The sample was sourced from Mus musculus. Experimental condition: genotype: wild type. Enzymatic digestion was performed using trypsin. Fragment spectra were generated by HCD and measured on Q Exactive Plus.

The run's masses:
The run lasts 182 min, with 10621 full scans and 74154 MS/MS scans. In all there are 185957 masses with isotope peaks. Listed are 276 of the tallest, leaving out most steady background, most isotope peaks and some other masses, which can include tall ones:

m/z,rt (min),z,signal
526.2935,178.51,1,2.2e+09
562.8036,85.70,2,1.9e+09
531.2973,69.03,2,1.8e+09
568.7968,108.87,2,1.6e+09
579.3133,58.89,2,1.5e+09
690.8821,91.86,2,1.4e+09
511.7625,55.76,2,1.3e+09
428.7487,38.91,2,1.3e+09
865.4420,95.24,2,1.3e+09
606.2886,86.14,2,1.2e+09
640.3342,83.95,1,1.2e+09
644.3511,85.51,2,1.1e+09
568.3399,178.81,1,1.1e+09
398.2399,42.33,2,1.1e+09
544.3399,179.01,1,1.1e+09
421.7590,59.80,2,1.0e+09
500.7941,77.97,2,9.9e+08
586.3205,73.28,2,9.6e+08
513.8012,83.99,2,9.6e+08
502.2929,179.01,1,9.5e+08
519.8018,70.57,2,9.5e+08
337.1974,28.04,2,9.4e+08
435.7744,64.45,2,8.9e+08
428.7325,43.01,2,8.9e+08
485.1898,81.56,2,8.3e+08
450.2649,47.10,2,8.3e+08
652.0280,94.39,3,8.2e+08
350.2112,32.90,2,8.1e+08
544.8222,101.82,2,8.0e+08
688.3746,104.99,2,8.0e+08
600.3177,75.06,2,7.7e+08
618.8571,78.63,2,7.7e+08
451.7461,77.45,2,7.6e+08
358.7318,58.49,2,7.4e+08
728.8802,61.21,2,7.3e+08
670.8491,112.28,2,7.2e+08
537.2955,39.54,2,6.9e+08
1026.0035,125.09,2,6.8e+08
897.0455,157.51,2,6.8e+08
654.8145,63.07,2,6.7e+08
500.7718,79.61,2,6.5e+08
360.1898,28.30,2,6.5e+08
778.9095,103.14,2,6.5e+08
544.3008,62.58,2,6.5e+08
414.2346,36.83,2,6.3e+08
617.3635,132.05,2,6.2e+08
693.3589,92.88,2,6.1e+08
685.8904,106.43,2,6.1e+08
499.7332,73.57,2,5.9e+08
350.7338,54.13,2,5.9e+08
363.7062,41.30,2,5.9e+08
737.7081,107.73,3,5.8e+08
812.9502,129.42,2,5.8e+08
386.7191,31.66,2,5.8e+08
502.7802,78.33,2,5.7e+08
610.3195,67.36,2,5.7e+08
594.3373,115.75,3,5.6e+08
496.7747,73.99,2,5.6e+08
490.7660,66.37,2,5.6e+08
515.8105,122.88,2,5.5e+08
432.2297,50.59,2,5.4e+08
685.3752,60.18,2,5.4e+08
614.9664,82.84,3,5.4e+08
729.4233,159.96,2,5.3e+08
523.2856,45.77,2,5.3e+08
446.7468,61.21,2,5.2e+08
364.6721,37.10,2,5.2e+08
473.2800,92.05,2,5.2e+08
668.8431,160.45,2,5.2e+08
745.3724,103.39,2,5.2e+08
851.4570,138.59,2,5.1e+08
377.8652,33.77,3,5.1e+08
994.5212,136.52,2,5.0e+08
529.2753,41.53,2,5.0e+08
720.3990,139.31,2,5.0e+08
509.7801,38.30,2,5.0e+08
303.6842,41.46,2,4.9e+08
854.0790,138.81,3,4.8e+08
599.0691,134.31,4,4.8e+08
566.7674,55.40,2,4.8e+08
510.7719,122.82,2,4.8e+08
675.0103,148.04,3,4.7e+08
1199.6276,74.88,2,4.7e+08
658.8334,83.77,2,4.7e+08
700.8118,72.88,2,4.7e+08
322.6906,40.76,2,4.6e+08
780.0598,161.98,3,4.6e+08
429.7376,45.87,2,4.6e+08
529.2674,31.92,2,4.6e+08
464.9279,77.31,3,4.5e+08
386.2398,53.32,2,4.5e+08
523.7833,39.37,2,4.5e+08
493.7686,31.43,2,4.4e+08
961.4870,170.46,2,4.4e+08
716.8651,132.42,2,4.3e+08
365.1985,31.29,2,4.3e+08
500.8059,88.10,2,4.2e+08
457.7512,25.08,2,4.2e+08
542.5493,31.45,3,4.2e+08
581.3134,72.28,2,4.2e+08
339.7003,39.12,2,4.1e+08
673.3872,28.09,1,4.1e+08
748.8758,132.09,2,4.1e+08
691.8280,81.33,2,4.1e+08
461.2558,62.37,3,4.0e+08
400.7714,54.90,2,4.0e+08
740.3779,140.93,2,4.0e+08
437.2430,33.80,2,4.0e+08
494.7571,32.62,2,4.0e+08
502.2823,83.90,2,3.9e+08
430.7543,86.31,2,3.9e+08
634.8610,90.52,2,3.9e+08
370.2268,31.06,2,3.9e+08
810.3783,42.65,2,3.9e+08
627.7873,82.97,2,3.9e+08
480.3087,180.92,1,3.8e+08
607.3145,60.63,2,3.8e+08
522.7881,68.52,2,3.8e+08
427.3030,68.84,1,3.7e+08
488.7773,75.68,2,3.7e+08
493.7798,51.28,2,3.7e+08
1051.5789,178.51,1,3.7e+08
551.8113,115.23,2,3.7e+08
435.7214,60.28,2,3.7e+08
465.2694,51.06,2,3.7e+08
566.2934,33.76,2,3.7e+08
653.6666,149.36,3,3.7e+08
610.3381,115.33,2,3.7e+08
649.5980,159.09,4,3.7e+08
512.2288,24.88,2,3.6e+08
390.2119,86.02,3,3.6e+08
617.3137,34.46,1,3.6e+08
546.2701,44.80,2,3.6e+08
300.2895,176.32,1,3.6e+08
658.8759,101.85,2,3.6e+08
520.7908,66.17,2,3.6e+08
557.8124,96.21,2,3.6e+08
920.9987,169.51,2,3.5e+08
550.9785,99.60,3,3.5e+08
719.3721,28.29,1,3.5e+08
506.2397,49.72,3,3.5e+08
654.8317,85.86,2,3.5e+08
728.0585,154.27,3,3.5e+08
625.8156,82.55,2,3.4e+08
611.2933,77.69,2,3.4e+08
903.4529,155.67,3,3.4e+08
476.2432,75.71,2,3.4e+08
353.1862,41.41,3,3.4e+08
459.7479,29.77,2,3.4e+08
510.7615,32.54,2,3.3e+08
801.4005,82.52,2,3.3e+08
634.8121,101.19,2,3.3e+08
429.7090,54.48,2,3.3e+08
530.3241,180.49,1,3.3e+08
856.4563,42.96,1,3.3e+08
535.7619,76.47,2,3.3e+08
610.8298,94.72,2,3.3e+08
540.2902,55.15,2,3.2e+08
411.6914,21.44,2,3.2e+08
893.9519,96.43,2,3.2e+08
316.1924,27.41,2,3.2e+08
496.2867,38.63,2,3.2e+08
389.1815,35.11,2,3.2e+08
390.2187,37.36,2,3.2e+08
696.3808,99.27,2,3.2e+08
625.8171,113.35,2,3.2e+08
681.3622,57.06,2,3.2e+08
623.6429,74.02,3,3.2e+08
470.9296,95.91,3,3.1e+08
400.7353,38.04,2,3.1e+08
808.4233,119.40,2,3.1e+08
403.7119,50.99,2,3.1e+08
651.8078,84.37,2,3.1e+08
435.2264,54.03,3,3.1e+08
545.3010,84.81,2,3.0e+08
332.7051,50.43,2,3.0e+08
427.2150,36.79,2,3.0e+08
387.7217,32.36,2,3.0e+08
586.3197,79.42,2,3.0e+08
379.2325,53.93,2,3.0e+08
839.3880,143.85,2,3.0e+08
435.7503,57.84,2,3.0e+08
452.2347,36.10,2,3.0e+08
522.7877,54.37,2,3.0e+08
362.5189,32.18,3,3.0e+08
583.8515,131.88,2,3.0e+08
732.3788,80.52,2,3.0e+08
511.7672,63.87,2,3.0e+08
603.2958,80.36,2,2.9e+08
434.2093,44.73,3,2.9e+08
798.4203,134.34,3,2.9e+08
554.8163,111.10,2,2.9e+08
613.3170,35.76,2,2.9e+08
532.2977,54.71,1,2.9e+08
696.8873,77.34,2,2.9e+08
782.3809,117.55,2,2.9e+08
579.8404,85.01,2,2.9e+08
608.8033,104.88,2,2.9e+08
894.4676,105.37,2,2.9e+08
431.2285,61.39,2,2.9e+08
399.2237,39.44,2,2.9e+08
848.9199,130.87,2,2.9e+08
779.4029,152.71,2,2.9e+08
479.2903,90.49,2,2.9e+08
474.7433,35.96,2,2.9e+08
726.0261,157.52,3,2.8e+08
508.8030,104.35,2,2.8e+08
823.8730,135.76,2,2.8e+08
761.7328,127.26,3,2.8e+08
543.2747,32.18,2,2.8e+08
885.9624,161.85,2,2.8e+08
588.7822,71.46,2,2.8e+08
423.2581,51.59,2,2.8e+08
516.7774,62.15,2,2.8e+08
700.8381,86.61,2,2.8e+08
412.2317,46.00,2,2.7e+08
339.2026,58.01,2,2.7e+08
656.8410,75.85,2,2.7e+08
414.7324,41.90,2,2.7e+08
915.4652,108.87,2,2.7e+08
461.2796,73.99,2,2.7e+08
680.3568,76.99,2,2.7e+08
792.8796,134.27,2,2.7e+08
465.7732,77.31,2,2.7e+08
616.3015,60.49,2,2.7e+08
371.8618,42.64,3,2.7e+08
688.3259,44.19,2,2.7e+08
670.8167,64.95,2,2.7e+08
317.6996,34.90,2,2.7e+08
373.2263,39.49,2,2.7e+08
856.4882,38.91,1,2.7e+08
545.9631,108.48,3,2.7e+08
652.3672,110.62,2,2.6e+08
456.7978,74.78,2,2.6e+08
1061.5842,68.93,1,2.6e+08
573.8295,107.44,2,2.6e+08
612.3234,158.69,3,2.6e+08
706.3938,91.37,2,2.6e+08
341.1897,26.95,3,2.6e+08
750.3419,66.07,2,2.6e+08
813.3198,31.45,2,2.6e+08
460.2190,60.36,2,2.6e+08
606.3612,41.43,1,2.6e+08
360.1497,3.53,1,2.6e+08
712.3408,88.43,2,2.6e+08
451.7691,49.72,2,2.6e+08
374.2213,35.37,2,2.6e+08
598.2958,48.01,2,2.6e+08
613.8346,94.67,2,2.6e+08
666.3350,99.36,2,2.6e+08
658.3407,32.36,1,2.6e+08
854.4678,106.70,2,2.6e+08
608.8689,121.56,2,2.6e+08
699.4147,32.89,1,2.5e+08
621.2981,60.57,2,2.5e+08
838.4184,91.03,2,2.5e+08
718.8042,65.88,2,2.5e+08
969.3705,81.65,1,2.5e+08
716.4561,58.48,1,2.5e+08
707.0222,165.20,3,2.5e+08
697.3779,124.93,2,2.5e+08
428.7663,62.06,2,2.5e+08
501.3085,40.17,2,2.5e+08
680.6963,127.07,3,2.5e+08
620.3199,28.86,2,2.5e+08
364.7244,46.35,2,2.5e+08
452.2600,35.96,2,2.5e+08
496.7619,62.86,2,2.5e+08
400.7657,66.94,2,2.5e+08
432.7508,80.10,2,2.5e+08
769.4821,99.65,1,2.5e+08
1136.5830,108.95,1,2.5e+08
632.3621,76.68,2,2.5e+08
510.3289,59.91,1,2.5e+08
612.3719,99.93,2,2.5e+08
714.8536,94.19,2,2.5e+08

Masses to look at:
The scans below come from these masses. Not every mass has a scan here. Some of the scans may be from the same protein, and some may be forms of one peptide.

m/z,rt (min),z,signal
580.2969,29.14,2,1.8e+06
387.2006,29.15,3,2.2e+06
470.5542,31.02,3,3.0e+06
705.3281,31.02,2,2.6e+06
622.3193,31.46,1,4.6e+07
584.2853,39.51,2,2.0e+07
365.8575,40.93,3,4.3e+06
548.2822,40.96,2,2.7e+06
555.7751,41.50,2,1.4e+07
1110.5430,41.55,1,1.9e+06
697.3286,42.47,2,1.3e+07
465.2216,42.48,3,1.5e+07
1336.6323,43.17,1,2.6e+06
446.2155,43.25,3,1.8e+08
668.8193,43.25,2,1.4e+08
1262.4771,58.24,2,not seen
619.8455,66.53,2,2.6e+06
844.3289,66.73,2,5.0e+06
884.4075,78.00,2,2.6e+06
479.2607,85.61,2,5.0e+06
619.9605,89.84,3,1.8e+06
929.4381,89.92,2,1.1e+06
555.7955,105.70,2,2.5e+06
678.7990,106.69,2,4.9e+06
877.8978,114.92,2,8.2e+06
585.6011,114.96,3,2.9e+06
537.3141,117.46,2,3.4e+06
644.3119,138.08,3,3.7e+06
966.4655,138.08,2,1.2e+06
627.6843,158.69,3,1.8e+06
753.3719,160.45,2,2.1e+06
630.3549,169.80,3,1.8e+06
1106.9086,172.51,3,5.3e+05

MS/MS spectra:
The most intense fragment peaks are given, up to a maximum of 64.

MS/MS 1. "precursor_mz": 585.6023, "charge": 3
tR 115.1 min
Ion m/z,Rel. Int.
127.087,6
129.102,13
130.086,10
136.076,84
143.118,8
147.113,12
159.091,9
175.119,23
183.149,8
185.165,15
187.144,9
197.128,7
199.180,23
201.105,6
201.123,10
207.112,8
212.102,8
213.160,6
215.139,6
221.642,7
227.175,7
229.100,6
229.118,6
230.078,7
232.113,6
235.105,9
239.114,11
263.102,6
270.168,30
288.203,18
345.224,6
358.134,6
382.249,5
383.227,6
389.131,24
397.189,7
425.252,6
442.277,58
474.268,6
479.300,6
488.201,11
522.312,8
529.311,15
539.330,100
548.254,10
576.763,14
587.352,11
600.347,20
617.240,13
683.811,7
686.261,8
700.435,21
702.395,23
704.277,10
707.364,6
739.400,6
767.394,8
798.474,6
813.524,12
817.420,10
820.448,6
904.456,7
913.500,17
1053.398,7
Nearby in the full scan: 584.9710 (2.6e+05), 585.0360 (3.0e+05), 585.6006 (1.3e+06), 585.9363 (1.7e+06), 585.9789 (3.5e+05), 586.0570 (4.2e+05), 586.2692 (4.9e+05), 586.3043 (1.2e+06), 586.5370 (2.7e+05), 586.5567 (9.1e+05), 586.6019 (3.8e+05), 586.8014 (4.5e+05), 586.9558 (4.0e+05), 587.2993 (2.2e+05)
Peptide call: PMC[Carbamidomethyl]VESFSDYPPLGR (0.99)
Protein: Elongation factor 1-alpha 1 (Eef1a1, P10126)
Identified fragments: 539.330 y5; 136.076 imm(Y); 442.277 y4; 270.168 y5^2+; 389.131 b3; 175.119 y1; 702.395 y6; 617.240 b5; 488.201 b4; 201.123 internal VE-CO; 817.420 y7; 704.277 b6; 686.261 b6-H2O; 904.456 y8; 1053.398 b9; 221.642 y4^2+; 345.224 y3; 425.252 y4-NH3; 229.100 b2; 201.105 a2; 229.118 internal VE

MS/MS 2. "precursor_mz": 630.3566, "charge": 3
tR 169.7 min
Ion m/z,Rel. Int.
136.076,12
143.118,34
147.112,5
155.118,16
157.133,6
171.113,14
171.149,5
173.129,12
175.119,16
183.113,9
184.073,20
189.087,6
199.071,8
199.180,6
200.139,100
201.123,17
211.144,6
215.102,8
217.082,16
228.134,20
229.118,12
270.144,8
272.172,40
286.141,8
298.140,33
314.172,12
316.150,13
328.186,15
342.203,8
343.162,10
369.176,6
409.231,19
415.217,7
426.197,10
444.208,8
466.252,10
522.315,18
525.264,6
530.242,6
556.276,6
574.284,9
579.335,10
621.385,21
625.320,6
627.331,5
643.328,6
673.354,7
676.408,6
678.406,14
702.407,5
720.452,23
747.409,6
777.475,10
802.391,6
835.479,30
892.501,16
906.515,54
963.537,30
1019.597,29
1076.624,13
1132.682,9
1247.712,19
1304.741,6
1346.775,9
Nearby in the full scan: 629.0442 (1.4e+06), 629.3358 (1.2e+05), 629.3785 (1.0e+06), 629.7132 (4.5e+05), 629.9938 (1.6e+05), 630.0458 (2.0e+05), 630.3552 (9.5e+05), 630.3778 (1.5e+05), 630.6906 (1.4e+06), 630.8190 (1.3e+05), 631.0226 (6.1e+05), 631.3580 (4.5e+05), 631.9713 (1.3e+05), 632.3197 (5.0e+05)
Peptide call: not identified

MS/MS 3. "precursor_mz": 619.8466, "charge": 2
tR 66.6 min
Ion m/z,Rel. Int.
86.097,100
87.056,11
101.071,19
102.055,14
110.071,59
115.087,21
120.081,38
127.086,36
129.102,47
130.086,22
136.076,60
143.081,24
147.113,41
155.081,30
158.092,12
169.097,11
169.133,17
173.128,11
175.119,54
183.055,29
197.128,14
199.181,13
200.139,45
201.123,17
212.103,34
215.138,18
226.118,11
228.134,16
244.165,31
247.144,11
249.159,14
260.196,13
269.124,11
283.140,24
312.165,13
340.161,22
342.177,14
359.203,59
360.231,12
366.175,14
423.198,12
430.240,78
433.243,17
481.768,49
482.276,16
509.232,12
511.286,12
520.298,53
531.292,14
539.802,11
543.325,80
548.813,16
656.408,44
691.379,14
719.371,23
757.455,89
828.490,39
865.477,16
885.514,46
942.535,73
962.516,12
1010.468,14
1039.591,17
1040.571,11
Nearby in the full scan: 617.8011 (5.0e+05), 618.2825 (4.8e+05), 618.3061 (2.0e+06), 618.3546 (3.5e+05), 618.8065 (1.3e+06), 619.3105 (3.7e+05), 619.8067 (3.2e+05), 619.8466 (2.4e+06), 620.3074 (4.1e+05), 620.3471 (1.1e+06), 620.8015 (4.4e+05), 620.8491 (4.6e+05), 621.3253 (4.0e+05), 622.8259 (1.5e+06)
Peptide call: AAGPGGATLLAPSR (0.99)
Protein: Apical junction component 1 homolog (Ajm1, A2AJA9)
Identified fragments: 86.097 imm(L/I); 757.455 y7; 543.325 y5; 430.240 y4; 942.535 y10; 359.203 y3; 175.119 y1; 520.298 y11^2+; 885.514 y9; 656.408 y6; 828.490 y8; 127.086 internal GP-CO; 212.103 internal GPG; 155.081 internal GP; 143.081 b2; 283.140 internal AGPG; 115.087 a2; 215.138 internal TL; 1039.591 y11; 548.813 y12^2+; 197.128 internal TL-H2O; 342.177 y3-NH3; 158.092 y1-NH3; 169.097 internal AP; 269.124 internal GPGG; 226.118 internal AGP; 539.802 y12-H2O^2+

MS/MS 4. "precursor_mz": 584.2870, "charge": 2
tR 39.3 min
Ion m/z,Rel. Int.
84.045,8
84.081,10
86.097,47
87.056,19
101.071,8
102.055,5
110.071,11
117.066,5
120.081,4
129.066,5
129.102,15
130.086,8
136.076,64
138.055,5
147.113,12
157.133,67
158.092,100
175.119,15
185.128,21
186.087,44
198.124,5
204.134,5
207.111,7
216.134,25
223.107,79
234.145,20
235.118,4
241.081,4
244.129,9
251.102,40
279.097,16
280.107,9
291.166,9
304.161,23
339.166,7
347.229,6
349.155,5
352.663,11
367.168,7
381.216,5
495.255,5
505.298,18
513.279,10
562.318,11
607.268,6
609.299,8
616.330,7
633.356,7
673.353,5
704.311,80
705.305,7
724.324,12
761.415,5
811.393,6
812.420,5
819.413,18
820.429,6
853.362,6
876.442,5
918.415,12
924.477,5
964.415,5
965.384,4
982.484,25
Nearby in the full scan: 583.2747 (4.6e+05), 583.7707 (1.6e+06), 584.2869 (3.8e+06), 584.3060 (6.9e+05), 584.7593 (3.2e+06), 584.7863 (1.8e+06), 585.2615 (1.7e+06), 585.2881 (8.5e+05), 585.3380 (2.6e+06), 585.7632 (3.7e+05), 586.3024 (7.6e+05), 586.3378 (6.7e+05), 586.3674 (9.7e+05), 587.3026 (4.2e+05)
Peptide call: [Carbamidomethyl]-GAYDAQGTLSK (0.65)
Protein: Isoform 4 of Myelin basic protein (Mbp, P04370-4) (or a close relative), if the peptide is right
Identified fragments: 158.092 a2; 136.076 imm(Y); 86.097 imm(L/I); 186.087 b2; 251.102 internal YD-CO; 216.134 y2-H2O; 982.484 y9; 234.145 y2; 87.056 a1; 819.413 y8; 505.298 y5; 279.097 internal YD; 129.102 y1-H2O; 147.113 y1; 84.081 imm(K-NH3); 101.071 imm(Q); 84.045 imm(Q-NH3); 130.086 y1-NH3; 633.356 y6; 616.330 y6-NH3; 347.229 y3

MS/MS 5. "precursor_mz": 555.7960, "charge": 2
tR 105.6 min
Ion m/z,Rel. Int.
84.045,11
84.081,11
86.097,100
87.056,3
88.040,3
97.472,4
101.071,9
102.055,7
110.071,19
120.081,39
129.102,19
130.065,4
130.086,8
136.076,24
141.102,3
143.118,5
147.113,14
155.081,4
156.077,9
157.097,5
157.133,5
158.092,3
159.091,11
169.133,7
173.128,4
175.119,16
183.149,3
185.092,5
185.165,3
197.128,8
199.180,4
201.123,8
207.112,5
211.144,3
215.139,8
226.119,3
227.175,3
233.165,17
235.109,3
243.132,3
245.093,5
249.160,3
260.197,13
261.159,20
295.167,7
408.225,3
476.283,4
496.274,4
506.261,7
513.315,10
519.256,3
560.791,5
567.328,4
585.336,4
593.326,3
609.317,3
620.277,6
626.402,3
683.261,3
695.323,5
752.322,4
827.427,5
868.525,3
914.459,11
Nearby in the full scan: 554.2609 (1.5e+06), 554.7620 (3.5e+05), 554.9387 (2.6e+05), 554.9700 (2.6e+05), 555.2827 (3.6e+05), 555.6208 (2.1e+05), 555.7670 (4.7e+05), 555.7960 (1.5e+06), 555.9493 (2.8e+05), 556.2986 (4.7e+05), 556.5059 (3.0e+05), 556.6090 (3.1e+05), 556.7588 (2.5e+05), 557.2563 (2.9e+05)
Peptide call: VPSSFFADIK (0.99)
Protein: Receptor-type tyrosine-protein phosphatase N2 (Ptprn2, P80560)
Identified fragments: 86.097 imm(L/I); 120.081 imm(F); 129.102 y1-H2O; 147.113 y1; 260.197 y2; 84.081 imm(K-NH3); 914.459 y8; 197.128 b2; 130.086 y1-NH3; 169.133 a2; 506.261 y9^2+; 827.427 y7; 593.326 y5; 88.040 imm(D)

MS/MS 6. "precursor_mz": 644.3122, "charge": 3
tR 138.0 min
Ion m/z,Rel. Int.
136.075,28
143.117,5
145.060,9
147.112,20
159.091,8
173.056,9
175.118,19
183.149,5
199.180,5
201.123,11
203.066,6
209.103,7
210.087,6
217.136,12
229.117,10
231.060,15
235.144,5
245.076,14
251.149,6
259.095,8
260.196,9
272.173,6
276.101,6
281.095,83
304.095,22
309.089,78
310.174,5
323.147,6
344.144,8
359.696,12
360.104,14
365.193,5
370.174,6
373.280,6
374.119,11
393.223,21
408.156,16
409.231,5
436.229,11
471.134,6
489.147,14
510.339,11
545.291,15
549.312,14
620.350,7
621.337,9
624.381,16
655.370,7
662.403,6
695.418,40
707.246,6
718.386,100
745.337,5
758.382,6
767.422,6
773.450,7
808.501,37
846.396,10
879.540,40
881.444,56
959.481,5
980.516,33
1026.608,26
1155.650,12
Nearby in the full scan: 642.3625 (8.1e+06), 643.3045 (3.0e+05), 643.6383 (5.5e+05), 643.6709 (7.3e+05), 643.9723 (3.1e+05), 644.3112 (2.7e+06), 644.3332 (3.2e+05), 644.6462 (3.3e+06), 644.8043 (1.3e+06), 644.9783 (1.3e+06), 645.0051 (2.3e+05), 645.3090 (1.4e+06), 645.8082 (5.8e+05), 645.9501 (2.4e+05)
Peptide call: DGMLDDEEFALANHLIK (0.99)
Protein: EH domain-containing protein 3 (Ehd3, Q9QXY6)
Identified fragments: 879.540 y8; 695.418 y6; 808.501 y7; 1026.608 y9; 304.095 b3; 147.112 y1; 624.381 y5; 360.104 internal DDE; 489.147 internal DDEE; 1155.650 y10; 436.229 internal LANH; 374.119 internal DEE; 510.339 y4; 173.056 b2; 260.196 y2; 145.060 a2; 344.144 internal LDD; 323.147 internal ANH; 373.280 y3; 276.101 a3; 365.193 internal NHL

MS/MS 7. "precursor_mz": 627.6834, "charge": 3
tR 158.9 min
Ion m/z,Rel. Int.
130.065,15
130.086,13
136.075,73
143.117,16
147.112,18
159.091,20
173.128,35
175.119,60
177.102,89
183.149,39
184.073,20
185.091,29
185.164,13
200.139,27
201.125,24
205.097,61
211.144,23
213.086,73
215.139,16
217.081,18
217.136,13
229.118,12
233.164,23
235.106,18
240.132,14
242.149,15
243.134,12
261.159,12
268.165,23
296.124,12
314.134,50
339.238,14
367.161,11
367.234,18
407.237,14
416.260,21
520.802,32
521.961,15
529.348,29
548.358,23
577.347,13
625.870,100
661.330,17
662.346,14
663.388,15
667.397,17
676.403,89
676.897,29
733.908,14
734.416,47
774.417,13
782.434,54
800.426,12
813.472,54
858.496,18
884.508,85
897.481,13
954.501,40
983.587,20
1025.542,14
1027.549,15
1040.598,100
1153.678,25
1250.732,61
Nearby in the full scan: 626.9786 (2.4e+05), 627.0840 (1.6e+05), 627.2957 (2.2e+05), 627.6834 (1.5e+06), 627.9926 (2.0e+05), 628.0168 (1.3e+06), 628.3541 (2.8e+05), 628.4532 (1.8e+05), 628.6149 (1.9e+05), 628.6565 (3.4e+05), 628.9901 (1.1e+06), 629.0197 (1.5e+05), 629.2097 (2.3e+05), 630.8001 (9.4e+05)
Peptide call: GFIPDTPIGVAHFLLQR (0.99)
Protein: IQ motif and SEC7 domain-containing protein 3 (Iqsec3, Q3TES0)
Identified fragments: 1040.598 y9; 625.870 y11^2+; 177.102 a2; 884.508 y7; 213.086 internal PD; 1250.732 y11; 205.097 b2; 175.119 y1; 813.472 y6; 782.434 y14^2+; 314.134 internal PDT; 183.149 internal IP-CO; 520.802 y9^2+; 185.091 internal PD-CO; 529.348 y4; 1153.678 y10; 211.144 internal IP; 233.164 internal FI-CO; 268.165 internal PIG; 416.260 y3; 217.081 internal DT; 367.234 internal PIGV; 521.961 y14^3+; 242.149 internal LQ; 407.237 y6^2+; 733.908 y13^2+; 577.347 y10^2+; 296.124 internal PDT-H2O; 261.159 internal FI

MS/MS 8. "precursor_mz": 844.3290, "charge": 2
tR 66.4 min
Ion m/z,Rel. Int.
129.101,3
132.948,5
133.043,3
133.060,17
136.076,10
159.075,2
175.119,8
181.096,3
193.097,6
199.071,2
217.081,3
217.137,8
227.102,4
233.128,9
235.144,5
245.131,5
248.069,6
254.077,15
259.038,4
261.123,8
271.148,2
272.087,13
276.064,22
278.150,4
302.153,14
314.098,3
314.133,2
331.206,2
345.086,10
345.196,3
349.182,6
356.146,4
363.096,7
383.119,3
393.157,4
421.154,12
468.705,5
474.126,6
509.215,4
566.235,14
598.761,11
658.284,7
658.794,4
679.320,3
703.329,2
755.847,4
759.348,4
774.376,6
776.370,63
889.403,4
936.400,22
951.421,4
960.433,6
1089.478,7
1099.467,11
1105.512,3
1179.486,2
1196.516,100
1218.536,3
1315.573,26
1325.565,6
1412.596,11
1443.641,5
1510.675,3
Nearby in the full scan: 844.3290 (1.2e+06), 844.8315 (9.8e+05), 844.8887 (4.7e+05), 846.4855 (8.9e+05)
Peptide call: N[Deamidated]C[Carbamidomethyl]SEPYC[Carbamidomethyl]PLGC[Carbamidomethyl]SSR (0.99)
Protein: Tenascin-R (Tnr, Q8BYI9)
Identified fragments: 1196.516 y10; 776.370 y7; 936.400 y8; 276.064 b2; 566.235 y5; 421.154 internal PYC[Carbamidomethyl]; 1412.596 y12; 598.761 y10^2+; 1099.467 y9; 345.086 b3-H2O; 136.076 imm(Y); 233.128 internal PY-CO; 261.123 internal PY; 175.119 y1; 363.096 b3; 248.069 a2; 1325.565 y11; 474.126 b4-H2O; 349.182 y3; 468.705 y8^2+; 227.102 internal EP; 259.038 b2-NH3; 759.348 y7-NH3; 509.215 y4; 133.043 imm(C(cam)); 217.081 internal SE; 679.320 y6; 314.133 internal SEP; 1179.486 y10-NH3; 199.071 internal SE-H2O

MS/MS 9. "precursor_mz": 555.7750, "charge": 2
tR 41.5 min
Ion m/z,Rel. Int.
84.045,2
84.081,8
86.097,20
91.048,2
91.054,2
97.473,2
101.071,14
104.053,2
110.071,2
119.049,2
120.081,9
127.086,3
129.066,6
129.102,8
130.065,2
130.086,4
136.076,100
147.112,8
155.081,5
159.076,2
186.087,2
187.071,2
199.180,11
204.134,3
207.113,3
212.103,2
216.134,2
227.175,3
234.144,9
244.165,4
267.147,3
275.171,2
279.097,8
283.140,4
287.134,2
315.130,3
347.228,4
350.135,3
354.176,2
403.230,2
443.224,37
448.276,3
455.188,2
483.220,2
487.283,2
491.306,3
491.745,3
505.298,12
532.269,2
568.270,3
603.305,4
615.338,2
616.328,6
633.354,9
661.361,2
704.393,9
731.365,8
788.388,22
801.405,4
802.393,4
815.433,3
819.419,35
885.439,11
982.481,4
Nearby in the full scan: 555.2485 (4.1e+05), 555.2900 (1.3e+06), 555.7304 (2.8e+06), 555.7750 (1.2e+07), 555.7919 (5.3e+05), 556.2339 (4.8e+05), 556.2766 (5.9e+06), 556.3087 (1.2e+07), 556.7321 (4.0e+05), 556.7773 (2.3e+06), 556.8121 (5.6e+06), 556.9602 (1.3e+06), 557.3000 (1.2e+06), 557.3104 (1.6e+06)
Peptide call: GAYDAQGTLSK (0.99)
Protein: Isoform 4 of Myelin basic protein (Mbp, P04370-4) (or a close relative)
Identified fragments: 136.076 imm(Y); 819.419 y8; 86.097 imm(L/I); 101.071 a2; 505.298 y5; 704.393 y7; 234.144 y2; 633.354 y6; 147.112 y1; 279.097 internal YD; 129.102 y1-H2O; 84.081 imm(K-NH3); 129.066 b2; 616.328 y6-NH3; 347.228 y3; 801.405 y8-H2O; 982.481 y9; 802.393 y8-NH3; 130.086 y1-NH3; 491.745 y9^2+; 315.130 internal DAQ; 350.135 internal AYD; 448.276 y4; 216.134 y2-H2O; 159.076 internal GT; 84.045 imm(Q-NH3); 187.071 internal DA; 487.283 y5-H2O; 287.134 internal QGT; 186.087 internal QG
Likely interfering peptide: ILPGGAAEQAGK (2+, m/z 556.31): 204.134 y2; 227.175 b2; 275.171 y3; 403.230 y4; 532.269 y5; 603.305 y6; 731.365 y8; 788.388 y9; 885.439 y10

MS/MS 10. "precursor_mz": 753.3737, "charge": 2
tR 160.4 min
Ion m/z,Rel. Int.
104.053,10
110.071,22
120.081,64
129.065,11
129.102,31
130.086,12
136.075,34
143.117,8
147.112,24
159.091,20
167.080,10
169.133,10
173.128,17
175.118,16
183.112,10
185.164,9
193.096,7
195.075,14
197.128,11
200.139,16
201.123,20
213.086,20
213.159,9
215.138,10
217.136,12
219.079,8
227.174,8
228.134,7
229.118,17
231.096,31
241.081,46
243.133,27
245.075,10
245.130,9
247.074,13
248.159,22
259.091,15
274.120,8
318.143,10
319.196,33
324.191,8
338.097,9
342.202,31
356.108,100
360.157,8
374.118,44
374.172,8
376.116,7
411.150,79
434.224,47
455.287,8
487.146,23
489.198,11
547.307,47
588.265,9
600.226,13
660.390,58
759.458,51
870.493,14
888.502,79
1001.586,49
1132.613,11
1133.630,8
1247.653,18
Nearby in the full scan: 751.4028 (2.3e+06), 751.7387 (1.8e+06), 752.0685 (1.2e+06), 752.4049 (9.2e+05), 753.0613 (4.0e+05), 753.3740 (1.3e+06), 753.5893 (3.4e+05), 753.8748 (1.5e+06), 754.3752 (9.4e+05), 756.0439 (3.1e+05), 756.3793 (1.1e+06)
Peptide call: EEDMLEVLLDATK (0.99)
Protein: Tenascin-R (Tnr, Q8BYI9)
Identified fragments: 356.108 b3-H2O; 888.502 y8; 660.390 y6; 759.458 y7; 1001.586 y9; 434.224 y4; 547.307 y5; 241.081 b2-H2O; 374.118 b3; 319.196 y3; 129.102 y1-H2O; 342.202 internal LEV; 231.096 a2; 243.133 internal LE; 147.112 y1; 487.146 b4-H2O; 248.159 y2; 201.123 internal EV-CO; 1247.653 y11; 229.118 internal EV; 259.091 b2; 870.493 y8-H2O; 247.074 internal DM; 600.226 b5-H2O; 130.086 y1-NH3; 217.136 internal ML-CO; 489.198 internal EDML; 104.053 imm(M); 245.075 internal ED; 215.138 internal LE-CO; 213.159 internal VL; 185.164 internal VL-CO; 245.130 internal ML; 227.174 internal LL; 324.191 internal LEV-H2O; 219.079 internal DM-CO; 360.157 internal DML; 455.287 internal LEVL; 374.172 internal MLE; 376.116 internal EDM

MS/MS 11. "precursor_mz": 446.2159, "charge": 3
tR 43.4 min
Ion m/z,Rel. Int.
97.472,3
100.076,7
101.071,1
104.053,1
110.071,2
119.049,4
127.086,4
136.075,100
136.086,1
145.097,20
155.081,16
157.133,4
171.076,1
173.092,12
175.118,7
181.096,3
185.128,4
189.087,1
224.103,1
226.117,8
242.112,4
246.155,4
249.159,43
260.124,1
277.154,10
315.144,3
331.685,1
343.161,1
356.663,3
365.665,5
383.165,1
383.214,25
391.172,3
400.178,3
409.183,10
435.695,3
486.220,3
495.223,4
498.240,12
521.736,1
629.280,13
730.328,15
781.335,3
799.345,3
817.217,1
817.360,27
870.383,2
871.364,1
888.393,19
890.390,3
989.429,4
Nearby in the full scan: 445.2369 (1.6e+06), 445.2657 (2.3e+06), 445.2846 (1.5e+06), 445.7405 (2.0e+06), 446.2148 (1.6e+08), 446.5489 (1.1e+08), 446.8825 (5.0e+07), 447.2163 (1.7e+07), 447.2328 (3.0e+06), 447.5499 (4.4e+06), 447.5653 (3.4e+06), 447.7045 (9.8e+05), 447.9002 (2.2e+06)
Peptide call: YLATASTMDHAR (0.99)
Protein: Isoform 4 of Myelin basic protein (Mbp, P04370-4) (or a close relative)
Identified fragments: 136.075 imm(Y); 249.159 a2; 817.360 y7; 383.214 y3; 145.097 internal AT-CO; 888.393 y8; 155.081 internal AT-H2O; 730.328 y6; 629.280 y5; 173.092 internal AT; 498.240 y4; 277.154 b2; 409.183 y7^2+; 175.118 y1; 365.665 y6^2+; 157.133 internal LA-CO; 242.112 internal TAS-H2O; 495.223 y9^2+; 246.155 y2; 185.128 internal LA; 486.220 y9-H2O^2+; 356.663 y6-H2O^2+; 799.345 y7-H2O; 400.178 y7-H2O^2+; 315.144 y5^2+; 435.695 y8-H2O^2+; 110.071 imm(H); 870.383 y8-H2O; 104.053 imm(M); 521.736 y10-H2O^2+; 189.087 internal ST; 260.124 internal TAS; 871.364 y8-NH3; 171.076 internal ST-H2O

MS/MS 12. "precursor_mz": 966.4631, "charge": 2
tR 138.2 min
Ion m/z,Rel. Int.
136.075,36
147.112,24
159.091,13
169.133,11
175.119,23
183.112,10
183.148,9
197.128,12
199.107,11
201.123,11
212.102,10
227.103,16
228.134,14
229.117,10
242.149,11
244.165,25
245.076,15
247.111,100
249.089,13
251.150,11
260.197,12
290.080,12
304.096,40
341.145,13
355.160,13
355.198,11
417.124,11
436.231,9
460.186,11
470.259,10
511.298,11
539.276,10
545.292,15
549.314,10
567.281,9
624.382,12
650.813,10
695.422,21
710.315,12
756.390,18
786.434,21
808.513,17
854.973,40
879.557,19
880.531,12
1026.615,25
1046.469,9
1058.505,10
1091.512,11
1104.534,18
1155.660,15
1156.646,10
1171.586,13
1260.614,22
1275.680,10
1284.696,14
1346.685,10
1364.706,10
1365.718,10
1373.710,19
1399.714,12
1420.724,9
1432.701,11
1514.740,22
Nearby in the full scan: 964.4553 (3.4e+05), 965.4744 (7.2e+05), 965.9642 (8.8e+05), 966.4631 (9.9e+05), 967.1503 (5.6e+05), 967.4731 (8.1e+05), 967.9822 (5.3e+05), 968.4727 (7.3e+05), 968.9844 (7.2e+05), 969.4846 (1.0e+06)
Peptide call: DGMLDDEEFALANHLIK isolated at M+1 (0.99)
Protein: EH domain-containing protein 3 (Ehd3, Q9QXY6)
Identified fragments: 304.096 b3; 1026.615 y9; 147.112 y1; 1514.740 y13; 695.422 y6; 879.557 y8; 808.513 y7; 1155.660 y10; 1284.696 y11; 624.382 y5; 1399.714 y12; 260.197 y2; 436.231 internal LANH

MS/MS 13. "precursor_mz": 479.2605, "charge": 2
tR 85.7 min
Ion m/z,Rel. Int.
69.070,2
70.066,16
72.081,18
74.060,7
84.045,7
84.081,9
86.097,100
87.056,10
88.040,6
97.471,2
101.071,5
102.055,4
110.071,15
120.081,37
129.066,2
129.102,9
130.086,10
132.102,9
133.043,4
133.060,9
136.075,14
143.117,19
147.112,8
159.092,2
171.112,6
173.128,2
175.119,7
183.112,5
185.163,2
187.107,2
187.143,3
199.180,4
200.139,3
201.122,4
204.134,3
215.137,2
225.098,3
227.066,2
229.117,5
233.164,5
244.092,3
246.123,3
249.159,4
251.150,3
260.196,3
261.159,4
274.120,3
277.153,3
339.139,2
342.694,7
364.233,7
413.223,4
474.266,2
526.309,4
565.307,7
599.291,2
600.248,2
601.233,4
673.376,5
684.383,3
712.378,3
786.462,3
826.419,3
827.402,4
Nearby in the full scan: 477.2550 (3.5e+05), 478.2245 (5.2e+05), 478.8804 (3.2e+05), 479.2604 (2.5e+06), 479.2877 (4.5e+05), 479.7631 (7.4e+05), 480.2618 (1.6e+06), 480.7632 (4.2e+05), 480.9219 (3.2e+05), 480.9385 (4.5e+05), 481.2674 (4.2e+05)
Peptide call: IIHSGGFNL (0.40)
Protein: Guanine nucleotide-binding protein G(z) subunit alpha (Gnaz, O70443), if the peptide is right
Identified fragments: 86.097 imm(L/I); 120.081 imm(F); 110.071 imm(H); 87.056 imm(N); 132.102 y1; 364.233 b3; 565.307 b6; 229.117 y2-NH3; 199.180 a2; 827.402 y8-NH3; 225.098 internal HS; 712.378 b7; 684.383 a7; 826.419 b8; 251.150 internal IH; 339.139 internal HSGG

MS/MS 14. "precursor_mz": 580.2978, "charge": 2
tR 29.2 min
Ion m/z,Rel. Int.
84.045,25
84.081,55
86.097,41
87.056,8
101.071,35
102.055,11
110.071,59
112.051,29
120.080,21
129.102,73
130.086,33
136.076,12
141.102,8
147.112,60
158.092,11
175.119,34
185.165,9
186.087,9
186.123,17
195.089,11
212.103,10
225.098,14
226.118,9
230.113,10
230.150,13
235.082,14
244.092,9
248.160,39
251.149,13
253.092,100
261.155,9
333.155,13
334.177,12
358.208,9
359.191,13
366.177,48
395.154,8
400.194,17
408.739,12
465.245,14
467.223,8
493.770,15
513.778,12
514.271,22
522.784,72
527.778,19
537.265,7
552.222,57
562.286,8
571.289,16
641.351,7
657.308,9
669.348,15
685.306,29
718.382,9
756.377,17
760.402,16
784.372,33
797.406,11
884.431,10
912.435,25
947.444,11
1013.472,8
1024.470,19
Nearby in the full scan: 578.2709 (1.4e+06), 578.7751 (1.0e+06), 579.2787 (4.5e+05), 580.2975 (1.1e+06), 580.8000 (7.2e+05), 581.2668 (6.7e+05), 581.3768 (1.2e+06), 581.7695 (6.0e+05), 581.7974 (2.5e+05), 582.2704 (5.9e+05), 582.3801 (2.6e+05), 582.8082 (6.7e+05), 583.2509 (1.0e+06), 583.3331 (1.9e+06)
Peptide call: DQRPGMVQTK (0.99)
Protein: Receptor-type tyrosine-protein phosphatase N2 (Ptprn2, P80560)
Identified fragments: 129.102 y1-H2O; 522.784 y9^2+; 147.112 y1; 84.081 imm(K-NH3); 248.160 y2; 101.071 imm(Q); 784.372 b7; 130.086 y1-NH3; 685.306 b6; 912.435 b8; 84.045 imm(Q-NH3); 514.271 y9-NH3^2+; 756.377 a7; 400.194 b3; 760.402 y7; 571.289 precursor-H2O^2+; 359.191 y3-NH3; 230.150 y2-H2O; 513.778 y9-H2O^2+; 657.308 a6; 358.208 y3-H2O; 244.092 b2; 1013.472 b9

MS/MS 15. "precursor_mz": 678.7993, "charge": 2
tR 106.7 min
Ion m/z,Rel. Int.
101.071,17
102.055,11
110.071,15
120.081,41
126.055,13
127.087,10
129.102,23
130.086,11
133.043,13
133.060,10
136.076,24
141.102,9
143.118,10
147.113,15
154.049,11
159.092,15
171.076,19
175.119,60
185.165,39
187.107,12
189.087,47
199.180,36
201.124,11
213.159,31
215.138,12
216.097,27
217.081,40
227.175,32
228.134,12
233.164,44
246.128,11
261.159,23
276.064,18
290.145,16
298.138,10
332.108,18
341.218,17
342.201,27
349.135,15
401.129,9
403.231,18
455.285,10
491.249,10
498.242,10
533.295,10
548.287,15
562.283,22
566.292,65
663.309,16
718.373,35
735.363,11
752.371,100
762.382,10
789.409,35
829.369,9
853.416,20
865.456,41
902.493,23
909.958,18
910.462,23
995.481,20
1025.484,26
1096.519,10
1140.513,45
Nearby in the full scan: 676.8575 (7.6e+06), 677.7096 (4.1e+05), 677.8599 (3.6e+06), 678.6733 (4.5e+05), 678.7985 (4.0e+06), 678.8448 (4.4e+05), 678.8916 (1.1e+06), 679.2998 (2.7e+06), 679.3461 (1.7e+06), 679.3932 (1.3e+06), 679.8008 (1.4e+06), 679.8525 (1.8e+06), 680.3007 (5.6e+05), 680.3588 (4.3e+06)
Peptide call: SEDC[Carbamidomethyl]LWYLDR (0.99)
Protein: Protein shisa-4 (Shisa4, Q8CA71)
Identified fragments: 752.371 y5; 566.292 y4; 175.119 y1; 189.087 a2; 1140.513 y8; 865.456 y6; 217.081 b2; 1025.484 y7; 136.076 imm(Y); 403.231 y3; 332.108 b3; 290.145 y2; 159.092 imm(W); 548.287 y4-H2O; 133.043 imm(C(cam)); 102.055 imm(E)

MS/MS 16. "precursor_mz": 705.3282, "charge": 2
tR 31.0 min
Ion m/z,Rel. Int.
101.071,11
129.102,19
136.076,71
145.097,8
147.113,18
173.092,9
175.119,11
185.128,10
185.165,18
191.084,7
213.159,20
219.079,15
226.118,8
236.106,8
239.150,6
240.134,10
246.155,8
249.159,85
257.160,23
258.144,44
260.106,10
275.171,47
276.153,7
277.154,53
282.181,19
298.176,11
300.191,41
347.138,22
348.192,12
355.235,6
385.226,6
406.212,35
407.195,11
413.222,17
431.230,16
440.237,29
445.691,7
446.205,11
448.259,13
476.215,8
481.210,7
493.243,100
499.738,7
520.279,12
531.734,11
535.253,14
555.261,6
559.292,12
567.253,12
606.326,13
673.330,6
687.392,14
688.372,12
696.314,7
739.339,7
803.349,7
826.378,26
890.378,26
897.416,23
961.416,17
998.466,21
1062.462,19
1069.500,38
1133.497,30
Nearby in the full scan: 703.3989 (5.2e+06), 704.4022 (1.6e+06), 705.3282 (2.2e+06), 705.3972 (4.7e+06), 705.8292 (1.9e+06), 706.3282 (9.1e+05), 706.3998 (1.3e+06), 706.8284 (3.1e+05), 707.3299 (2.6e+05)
Against scan 11, the neutral mass is about 73.02 Da heavier. Shared peaks include that scan's b2, y1 and y2. Shifted by that mass, divided by the ion's charge: that scan's y6 to 803.349, y7 to 890.378, y7^2+ to 445.691, y8 to 961.416, y9^2+ to 531.734.
Peptide call: YLATASTM[Oxidation]DH[Carbamidomethyl]AR (0.90)
Protein: Isoform 4 of Myelin basic protein (Mbp, P04370-4) (or a close relative)
Identified fragments: 249.159 a2; 136.076 imm(Y); 277.154 b2; 1069.500 y10-CH4SO; 1133.497 y10; 440.237 y3; 890.378 y7; 826.378 y7-CH4SO; 897.416 y8-CH4SO; 998.466 y9-CH4SO; 1062.462 y9; 961.416 y8; 431.230 b4-H2O; 535.253 y10-CH4SO^2+; 348.192 b3; 520.279 b5; 567.253 y10^2+; 175.119 y1; 531.734 y9^2+; 246.155 y2; 499.738 y9-CH4SO^2+; 445.691 y7^2+; 481.210 y8^2+; 696.314 precursor-H2O^2+; 803.349 y6; 673.330 precursor-CH4SO^2+; 555.261 y4

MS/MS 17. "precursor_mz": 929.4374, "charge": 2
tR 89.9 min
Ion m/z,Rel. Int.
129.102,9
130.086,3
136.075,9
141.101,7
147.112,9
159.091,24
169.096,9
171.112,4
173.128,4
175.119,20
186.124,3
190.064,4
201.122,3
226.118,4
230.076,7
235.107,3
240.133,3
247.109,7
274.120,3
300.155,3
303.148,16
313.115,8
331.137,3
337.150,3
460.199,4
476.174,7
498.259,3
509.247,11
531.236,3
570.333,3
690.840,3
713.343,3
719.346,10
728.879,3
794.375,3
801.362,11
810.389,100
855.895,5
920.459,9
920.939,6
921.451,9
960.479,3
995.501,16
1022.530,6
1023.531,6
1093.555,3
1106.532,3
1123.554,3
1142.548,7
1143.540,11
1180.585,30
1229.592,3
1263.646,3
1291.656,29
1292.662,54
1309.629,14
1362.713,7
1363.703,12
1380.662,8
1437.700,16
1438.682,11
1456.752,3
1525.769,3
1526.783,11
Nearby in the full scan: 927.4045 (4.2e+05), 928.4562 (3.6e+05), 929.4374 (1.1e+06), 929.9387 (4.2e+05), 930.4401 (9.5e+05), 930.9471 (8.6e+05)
Peptide call: FSWGAEGQK[Carbamidomethyl]PGFGYGGR (0.90)
Protein: Isoform 4 of Myelin basic protein (Mbp, P04370-4) (or a close relative)
Identified fragments: 810.389 y8; 1180.585 y11; 159.091 imm(W); 175.119 y1; 1437.700 y14; 995.501 y9; 1309.629 y12; 509.247 y5; 719.346 y14^2+; 136.075 imm(Y); 1380.662 y13; 855.895 y16^2+; 460.199 b4-H2O; 1123.554 y10; 274.120 internal SW; 331.137 internal SWG; 531.236 b5-H2O; 235.107 b2; 713.343 y7; 498.259 y9^2+; 690.840 y13^2+; 1106.532 y10-NH3

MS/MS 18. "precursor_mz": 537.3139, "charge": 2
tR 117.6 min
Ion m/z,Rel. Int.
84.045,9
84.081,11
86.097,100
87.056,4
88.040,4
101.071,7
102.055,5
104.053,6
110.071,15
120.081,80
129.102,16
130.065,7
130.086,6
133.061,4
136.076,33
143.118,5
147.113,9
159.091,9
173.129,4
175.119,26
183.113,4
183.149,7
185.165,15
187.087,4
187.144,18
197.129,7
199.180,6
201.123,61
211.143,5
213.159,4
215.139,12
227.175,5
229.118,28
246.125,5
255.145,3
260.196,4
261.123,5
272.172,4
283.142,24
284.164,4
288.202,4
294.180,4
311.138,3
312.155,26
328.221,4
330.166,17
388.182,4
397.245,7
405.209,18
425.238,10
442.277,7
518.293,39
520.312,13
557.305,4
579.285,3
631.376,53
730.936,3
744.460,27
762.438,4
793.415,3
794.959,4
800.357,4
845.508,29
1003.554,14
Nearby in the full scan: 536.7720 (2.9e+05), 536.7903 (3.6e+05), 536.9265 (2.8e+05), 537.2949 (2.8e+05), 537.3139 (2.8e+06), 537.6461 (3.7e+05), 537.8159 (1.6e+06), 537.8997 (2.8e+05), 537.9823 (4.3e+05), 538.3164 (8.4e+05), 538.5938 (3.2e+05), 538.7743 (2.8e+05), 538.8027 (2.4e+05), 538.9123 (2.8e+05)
Peptide call: DLTLLITER (0.99)
Protein: Protein shisa-4 (Shisa4, Q8CA71)
Identified fragments: 86.097 imm(L/I); 201.123 a2; 631.376 y5; 518.293 y4; 845.508 y7; 229.118 b2; 744.460 y6; 312.155 b3-H2O; 175.119 y1; 187.144 internal LT-CO; 405.209 y3; 330.166 b3; 215.139 internal LT; 425.238 b4-H2O; 84.045 imm(E-H2O); 197.129 internal LT-H2O; 199.180 internal LL-CO; 102.055 imm(E); 227.175 internal LL; 388.182 y3-NH3; 88.040 a1; 328.221 internal LTL

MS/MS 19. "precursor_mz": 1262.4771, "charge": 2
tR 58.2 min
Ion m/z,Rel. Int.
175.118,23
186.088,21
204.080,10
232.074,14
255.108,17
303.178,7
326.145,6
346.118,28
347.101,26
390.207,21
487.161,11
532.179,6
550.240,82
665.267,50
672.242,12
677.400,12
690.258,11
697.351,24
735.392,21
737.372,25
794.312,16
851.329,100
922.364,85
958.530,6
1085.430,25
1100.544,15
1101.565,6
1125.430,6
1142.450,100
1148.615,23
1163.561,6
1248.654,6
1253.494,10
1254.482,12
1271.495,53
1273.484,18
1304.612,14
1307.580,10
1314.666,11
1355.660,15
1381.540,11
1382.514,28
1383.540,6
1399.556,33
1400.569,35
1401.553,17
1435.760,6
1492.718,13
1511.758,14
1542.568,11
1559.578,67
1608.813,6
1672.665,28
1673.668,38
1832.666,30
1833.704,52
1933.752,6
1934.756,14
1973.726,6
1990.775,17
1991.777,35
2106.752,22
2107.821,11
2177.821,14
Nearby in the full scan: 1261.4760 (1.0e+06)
Peptide call: GQC[Carbamidomethyl]AN[Deamidated]GTC[Carbamidomethyl]LC[Carbamidomethyl]QEGYAGEDC[Carbamidomethyl]SQR isolated at M+2 (0.90)
Protein: Tenascin-R (Tnr, Q8BYI9)
Identified fragments: 851.329 y7; 1142.450 y10; 922.364 y8; 550.240 y4; 1559.578 y13; 1271.495 y11; 665.267 y5; 1673.668 y14 13C; 1991.777 y17 13C; 1400.569 y12 13C; 1399.556 y12; 1832.666 y15; 1382.514 y12-NH3; 346.118 b3; 1672.665 y14; 347.101 internal C[Carbamidomethyl]AN[Deamidated]; 1085.430 y9; 175.118 y1; 186.088 b2; 390.207 y3; 1990.775 y17; 794.312 y6; 1934.756 y16 13C; 232.074 internal C[Carbamidomethyl]A; 672.242 b7-H2O; 1254.482 y11-NH3; 1542.568 y13-NH3; 1381.540 y12-H2O; 690.258 b7; 1253.494 y11-H2O; 204.080 internal C[Carbamidomethyl]A-CO; 303.178 y2; 1933.752 y16; 1973.726 y17-NH3; 1125.430 y10-NH3; 532.179 b5

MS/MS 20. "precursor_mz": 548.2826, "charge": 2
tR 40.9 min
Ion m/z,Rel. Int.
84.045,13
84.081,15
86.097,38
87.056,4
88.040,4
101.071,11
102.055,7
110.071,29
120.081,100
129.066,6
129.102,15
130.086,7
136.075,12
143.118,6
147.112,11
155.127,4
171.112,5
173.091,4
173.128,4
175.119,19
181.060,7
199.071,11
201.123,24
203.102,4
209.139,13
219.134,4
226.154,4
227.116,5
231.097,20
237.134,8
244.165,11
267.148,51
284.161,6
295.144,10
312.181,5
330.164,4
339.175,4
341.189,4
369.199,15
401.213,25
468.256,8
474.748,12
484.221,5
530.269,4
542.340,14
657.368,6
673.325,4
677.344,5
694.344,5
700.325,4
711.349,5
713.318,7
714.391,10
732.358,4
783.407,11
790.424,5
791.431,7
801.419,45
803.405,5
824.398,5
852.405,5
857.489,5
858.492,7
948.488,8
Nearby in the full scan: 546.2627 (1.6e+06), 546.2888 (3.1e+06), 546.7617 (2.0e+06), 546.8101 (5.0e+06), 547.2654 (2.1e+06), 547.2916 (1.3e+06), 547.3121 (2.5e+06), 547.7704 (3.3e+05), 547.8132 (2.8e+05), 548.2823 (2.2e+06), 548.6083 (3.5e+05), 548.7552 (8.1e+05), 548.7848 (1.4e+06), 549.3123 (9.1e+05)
Peptide call: FFSGDR[Methyl]GAPK (0.85)
Protein: Isoform 4 of Myelin basic protein (Mbp, P04370-4) (or a close relative)
Identified fragments: 120.081 imm(F); 267.148 a2; 801.419 y8; 401.213 y8^2+; 84.081 imm(K-NH3); 129.102 y1-H2O; 542.340 y5; 474.748 y9^2+; 244.165 y2; 147.112 y1; 783.407 y8-H2O; 101.071 internal GA-CO; 714.391 y7; 295.144 b2; 948.488 y9; 130.086 y1-NH3; 129.066 internal GA; 657.368 y6; 852.405 b8; 824.398 a8; 226.154 y2-H2O; 88.040 imm(D)

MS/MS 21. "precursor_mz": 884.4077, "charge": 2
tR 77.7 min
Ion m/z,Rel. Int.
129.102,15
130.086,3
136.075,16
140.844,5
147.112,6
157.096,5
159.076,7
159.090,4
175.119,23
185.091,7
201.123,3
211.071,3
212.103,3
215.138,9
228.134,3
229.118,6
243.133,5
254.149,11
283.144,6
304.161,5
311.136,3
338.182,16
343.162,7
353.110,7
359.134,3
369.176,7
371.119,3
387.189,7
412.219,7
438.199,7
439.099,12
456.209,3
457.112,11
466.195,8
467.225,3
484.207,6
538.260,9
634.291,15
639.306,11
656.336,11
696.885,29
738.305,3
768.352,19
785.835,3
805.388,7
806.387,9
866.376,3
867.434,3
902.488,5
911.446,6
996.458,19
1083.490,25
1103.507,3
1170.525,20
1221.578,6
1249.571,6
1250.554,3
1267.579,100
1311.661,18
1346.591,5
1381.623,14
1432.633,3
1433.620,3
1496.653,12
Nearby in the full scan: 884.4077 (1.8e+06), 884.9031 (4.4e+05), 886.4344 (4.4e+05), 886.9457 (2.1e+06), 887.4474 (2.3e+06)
Peptide call: GTLDNPSSLDETAYER (0.99)
Protein: Frataxin, mitochondrial (Fxn, O35943)
Identified fragments: 1267.579 y11; 1083.490 y9; 175.119 y1; 1170.525 y10; 996.458 y8; 768.352 y6; 136.075 imm(Y); 634.291 y11^2+; 1381.623 y12; 1496.653 y13; 639.306 y5; 254.149 b3-H2O; 215.138 internal TL; 538.260 y4; 343.162 internal LDN; 387.189 b4; 369.176 b4-H2O; 185.091 internal PS; 159.076 b2; 1249.571 y11-H2O; 484.207 b5-NH3; 229.118 internal LD; 157.096 internal PS-CO; 304.161 y2; 467.225 y3; 212.103 internal NP; 201.123 internal SL; 1250.554 y11-NH3; 867.434 b9-H2O

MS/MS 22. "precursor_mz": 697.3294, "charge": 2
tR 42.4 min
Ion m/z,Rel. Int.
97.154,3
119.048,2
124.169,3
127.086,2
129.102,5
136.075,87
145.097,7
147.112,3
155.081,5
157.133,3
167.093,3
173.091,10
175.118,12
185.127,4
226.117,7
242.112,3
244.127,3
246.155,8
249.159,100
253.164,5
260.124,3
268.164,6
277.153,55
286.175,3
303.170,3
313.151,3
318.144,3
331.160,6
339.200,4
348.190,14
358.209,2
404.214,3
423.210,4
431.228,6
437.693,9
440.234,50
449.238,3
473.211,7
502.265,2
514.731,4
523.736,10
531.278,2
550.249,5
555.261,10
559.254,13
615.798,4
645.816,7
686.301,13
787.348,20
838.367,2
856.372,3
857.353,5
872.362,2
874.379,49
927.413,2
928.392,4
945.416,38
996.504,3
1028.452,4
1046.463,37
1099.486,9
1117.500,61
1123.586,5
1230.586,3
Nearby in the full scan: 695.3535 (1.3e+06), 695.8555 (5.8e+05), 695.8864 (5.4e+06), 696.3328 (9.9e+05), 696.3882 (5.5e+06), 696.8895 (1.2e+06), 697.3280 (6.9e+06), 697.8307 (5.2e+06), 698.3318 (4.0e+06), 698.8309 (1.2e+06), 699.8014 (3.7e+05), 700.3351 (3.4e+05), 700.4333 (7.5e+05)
Against scan 11, the neutral mass is about 57.02 Da heavier. Shared peaks include scan 11's b2, y1 and y2. Moved by the same mass: scan 11's y3 to 440.234, y4 to 555.261, y5 to 686.301, y6 to 787.348, y7 to 874.379.
Peptide call: YLATASTMDH[Carbamidomethyl]AR (0.90)
Protein: Isoform 4 of Myelin basic protein (Mbp, P04370-4) (or a close relative)
Identified fragments: 249.159 a2; 136.075 imm(Y); 1117.500 y10; 277.153 b2; 440.234 y3; 874.379 y7; 945.416 y8; 1046.463 y9; 787.348 y6; 348.190 b3; 559.254 y10^2+; 686.301 y5; 175.118 y1; 173.091 internal AT; 523.736 y9^2+; 555.261 y4; 437.693 y7^2+; 1099.486 y10-H2O; 246.155 y2; 226.117 internal ATA-H2O; 473.211 y8^2+; 145.097 internal AT-CO; 431.228 b4-H2O; 331.160 internal ATAS; 268.164 internal LAT-H2O; 155.081 internal AT-H2O; 550.249 y10-H2O^2+; 857.353 y7-NH3; 1028.452 y9-H2O; 185.127 internal LA; 928.392 y8-NH3; 615.798 y11^2+; 423.210 y3-NH3; 514.731 y9-H2O^2+; 260.124 internal TAS; 856.372 y7-H2O; 244.127 internal ATA; 242.112 internal TAS-H2O; 286.175 internal LAT; 449.238 b4; 157.133 internal LA-CO; 1230.586 y11; 927.413 y8-H2O; 502.265 b5-H2O

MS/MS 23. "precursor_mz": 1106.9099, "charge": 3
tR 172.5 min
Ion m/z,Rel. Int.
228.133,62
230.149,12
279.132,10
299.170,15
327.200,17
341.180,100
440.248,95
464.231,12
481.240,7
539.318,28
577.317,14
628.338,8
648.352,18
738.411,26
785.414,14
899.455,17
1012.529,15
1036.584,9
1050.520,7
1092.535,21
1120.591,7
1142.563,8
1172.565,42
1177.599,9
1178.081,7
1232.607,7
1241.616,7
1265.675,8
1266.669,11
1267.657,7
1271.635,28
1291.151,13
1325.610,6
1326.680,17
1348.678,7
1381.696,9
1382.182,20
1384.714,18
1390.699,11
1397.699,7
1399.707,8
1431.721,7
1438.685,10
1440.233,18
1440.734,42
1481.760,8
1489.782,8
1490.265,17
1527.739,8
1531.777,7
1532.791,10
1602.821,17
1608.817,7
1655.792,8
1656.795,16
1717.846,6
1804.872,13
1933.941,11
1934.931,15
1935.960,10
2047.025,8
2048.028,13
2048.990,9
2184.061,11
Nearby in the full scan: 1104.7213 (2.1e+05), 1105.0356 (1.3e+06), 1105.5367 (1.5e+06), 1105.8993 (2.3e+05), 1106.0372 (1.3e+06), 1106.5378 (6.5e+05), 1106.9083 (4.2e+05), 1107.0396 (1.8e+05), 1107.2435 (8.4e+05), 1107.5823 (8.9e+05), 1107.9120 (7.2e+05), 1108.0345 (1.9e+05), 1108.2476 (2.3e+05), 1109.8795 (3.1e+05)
Peptide call: [Acetyl]-AVQVVQAVQAVHLESDAFLVC[Carbamidomethyl]LNHALSTEK (0.99)
Protein: Lys-63-specific deubiquitinase BRCC36 (Brcc3, P46737)
Identified fragments: 341.180 b3; 440.248 b4; 228.133 internal VQ; 1172.565 y10; 1440.734 y26^2+ 13C; 539.318 b5; 1271.635 y11; 738.411 b7; 1092.535 y19^2+; 1382.182 y25-NH3^2+; 648.352 y6; 1440.233 y26^2+; 1384.714 y12; 1326.680 y24^2+; 899.455 y8; 327.200 internal VQV; 1602.821 y14; 1934.931 y17 13C; 299.170 internal VQA; 1012.529 y9; 785.414 y7; 577.317 y5; 1291.151 y23^2+; 2048.028 y18 13C; 1804.872 y16; 464.231 y4; 1390.699 y25^2+; 1933.941 y17; 2184.061 y19; 1532.791 y13 13C; 1177.599 y21^2+; 1381.696 y25-H2O^2+; 1036.584 b10; 628.338 b12-NH3^2+; 2047.025 y18; 1489.782 y27^2+; 1241.616 y22^2+; 1431.721 y26-NH3^2+; 1232.607 y22-H2O^2+; 1267.657 b23^2+; 1531.777 y13; 1717.846 y15

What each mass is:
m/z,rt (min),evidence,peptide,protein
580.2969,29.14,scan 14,DQRPGMVQTK,Ptprn2
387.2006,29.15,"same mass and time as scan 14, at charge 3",DQRPGMVQTK,Ptprn2
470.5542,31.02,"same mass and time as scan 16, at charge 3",YLATASTM[Oxidation]DH[Carbamidomethyl]AR,Mbp (or a close relative)
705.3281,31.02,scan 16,YLATASTM[Oxidation]DH[Carbamidomethyl]AR,Mbp (or a close relative)
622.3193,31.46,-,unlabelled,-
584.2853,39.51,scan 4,[Carbamidomethyl]-GAYDAQGTLSK (uncertain),"Mbp (or a close relative), if the peptide is right"
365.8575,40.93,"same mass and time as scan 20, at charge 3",FFSGDR[Methyl]GAPK,Mbp (or a close relative)
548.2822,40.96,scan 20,FFSGDR[Methyl]GAPK,Mbp (or a close relative)
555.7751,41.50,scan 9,GAYDAQGTLSK,Mbp (or a close relative)
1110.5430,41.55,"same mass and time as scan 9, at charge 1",GAYDAQGTLSK,Mbp (or a close relative)
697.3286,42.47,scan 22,YLATASTMDH[Carbamidomethyl]AR,Mbp (or a close relative)
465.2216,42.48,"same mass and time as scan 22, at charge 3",YLATASTMDH[Carbamidomethyl]AR,Mbp (or a close relative)
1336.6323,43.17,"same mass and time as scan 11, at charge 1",YLATASTMDHAR,Mbp (or a close relative)
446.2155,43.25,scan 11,YLATASTMDHAR,Mbp (or a close relative)
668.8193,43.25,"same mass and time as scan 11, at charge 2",YLATASTMDHAR,Mbp (or a close relative)
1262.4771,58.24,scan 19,GQC[Carbamidomethyl]AN[Deamidated]GTC[Carbamidomethyl]LC[Carbamidomethyl]QEGYAGEDC[Carbamidomethyl]SQR isolated at M+2,Tnr
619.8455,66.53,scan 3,AAGPGGATLLAPSR,Ajm1
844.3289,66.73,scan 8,N[Deamidated]C[Carbamidomethyl]SEPYC[Carbamidomethyl]PLGC[Carbamidomethyl]SSR,Tnr
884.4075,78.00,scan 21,GTLDNPSSLDETAYER,Fxn
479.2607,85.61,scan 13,IIHSGGFNL (only a guess),"Gnaz, if the peptide is right"
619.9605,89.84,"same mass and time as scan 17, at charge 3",FSWGAEGQK[Carbamidomethyl]PGFGYGGR,Mbp (or a close relative)
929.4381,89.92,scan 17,FSWGAEGQK[Carbamidomethyl]PGFGYGGR,Mbp (or a close relative)
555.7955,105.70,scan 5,VPSSFFADIK,Ptprn2
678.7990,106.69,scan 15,SEDC[Carbamidomethyl]LWYLDR,Shisa4
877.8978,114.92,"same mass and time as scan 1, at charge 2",PMC[Carbamidomethyl]VESFSDYPPLGR,Eef1a1
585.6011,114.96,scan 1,PMC[Carbamidomethyl]VESFSDYPPLGR,Eef1a1
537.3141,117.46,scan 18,DLTLLITER,Shisa4
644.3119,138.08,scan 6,DGMLDDEEFALANHLIK,Ehd3
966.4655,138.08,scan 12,DGMLDDEEFALANHLIK isolated at M+1,Ehd3
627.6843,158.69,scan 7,GFIPDTPIGVAHFLLQR,Iqsec3
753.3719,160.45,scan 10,EEDMLEVLLDATK,Tnr
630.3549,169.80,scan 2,unlabelled,-
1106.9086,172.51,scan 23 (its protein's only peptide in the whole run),[Acetyl]-AVQVVQAVQAVHLESDAFLVC[Carbamidomethyl]LNHALSTEK,Brcc3 (rests on one peptide)

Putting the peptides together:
- Scans 5 and 14: 2 peptides of Receptor-type tyrosine-protein phosphatase N2 (Ptprn2, P80560). These scans cover residues 525-534 and 969-978 of its 1001 residues.
- Scans 8, 10 and 19: 3 peptides of Tenascin-R (Tnr, Q8BYI9). These scans cover residues 198-211, 274-295 and 814-826 of its 1358 residues.
- Scans 9, 11, 16, 17, 20 and 22: 4 peptides of Isoform 4 of Myelin basic protein (Mbp, P04370-4). These scans cover residues 13-24, 43-52, 138-154 and 167-177 of its 195 residues. Each could also come from a close relative. Scan 4 may belong here too.
- Scans 15 and 18: 2 peptides of Protein shisa-4 (Shisa4, Q8CA71). These scans cover residues 28-37 and 65-73 of its 197 residues.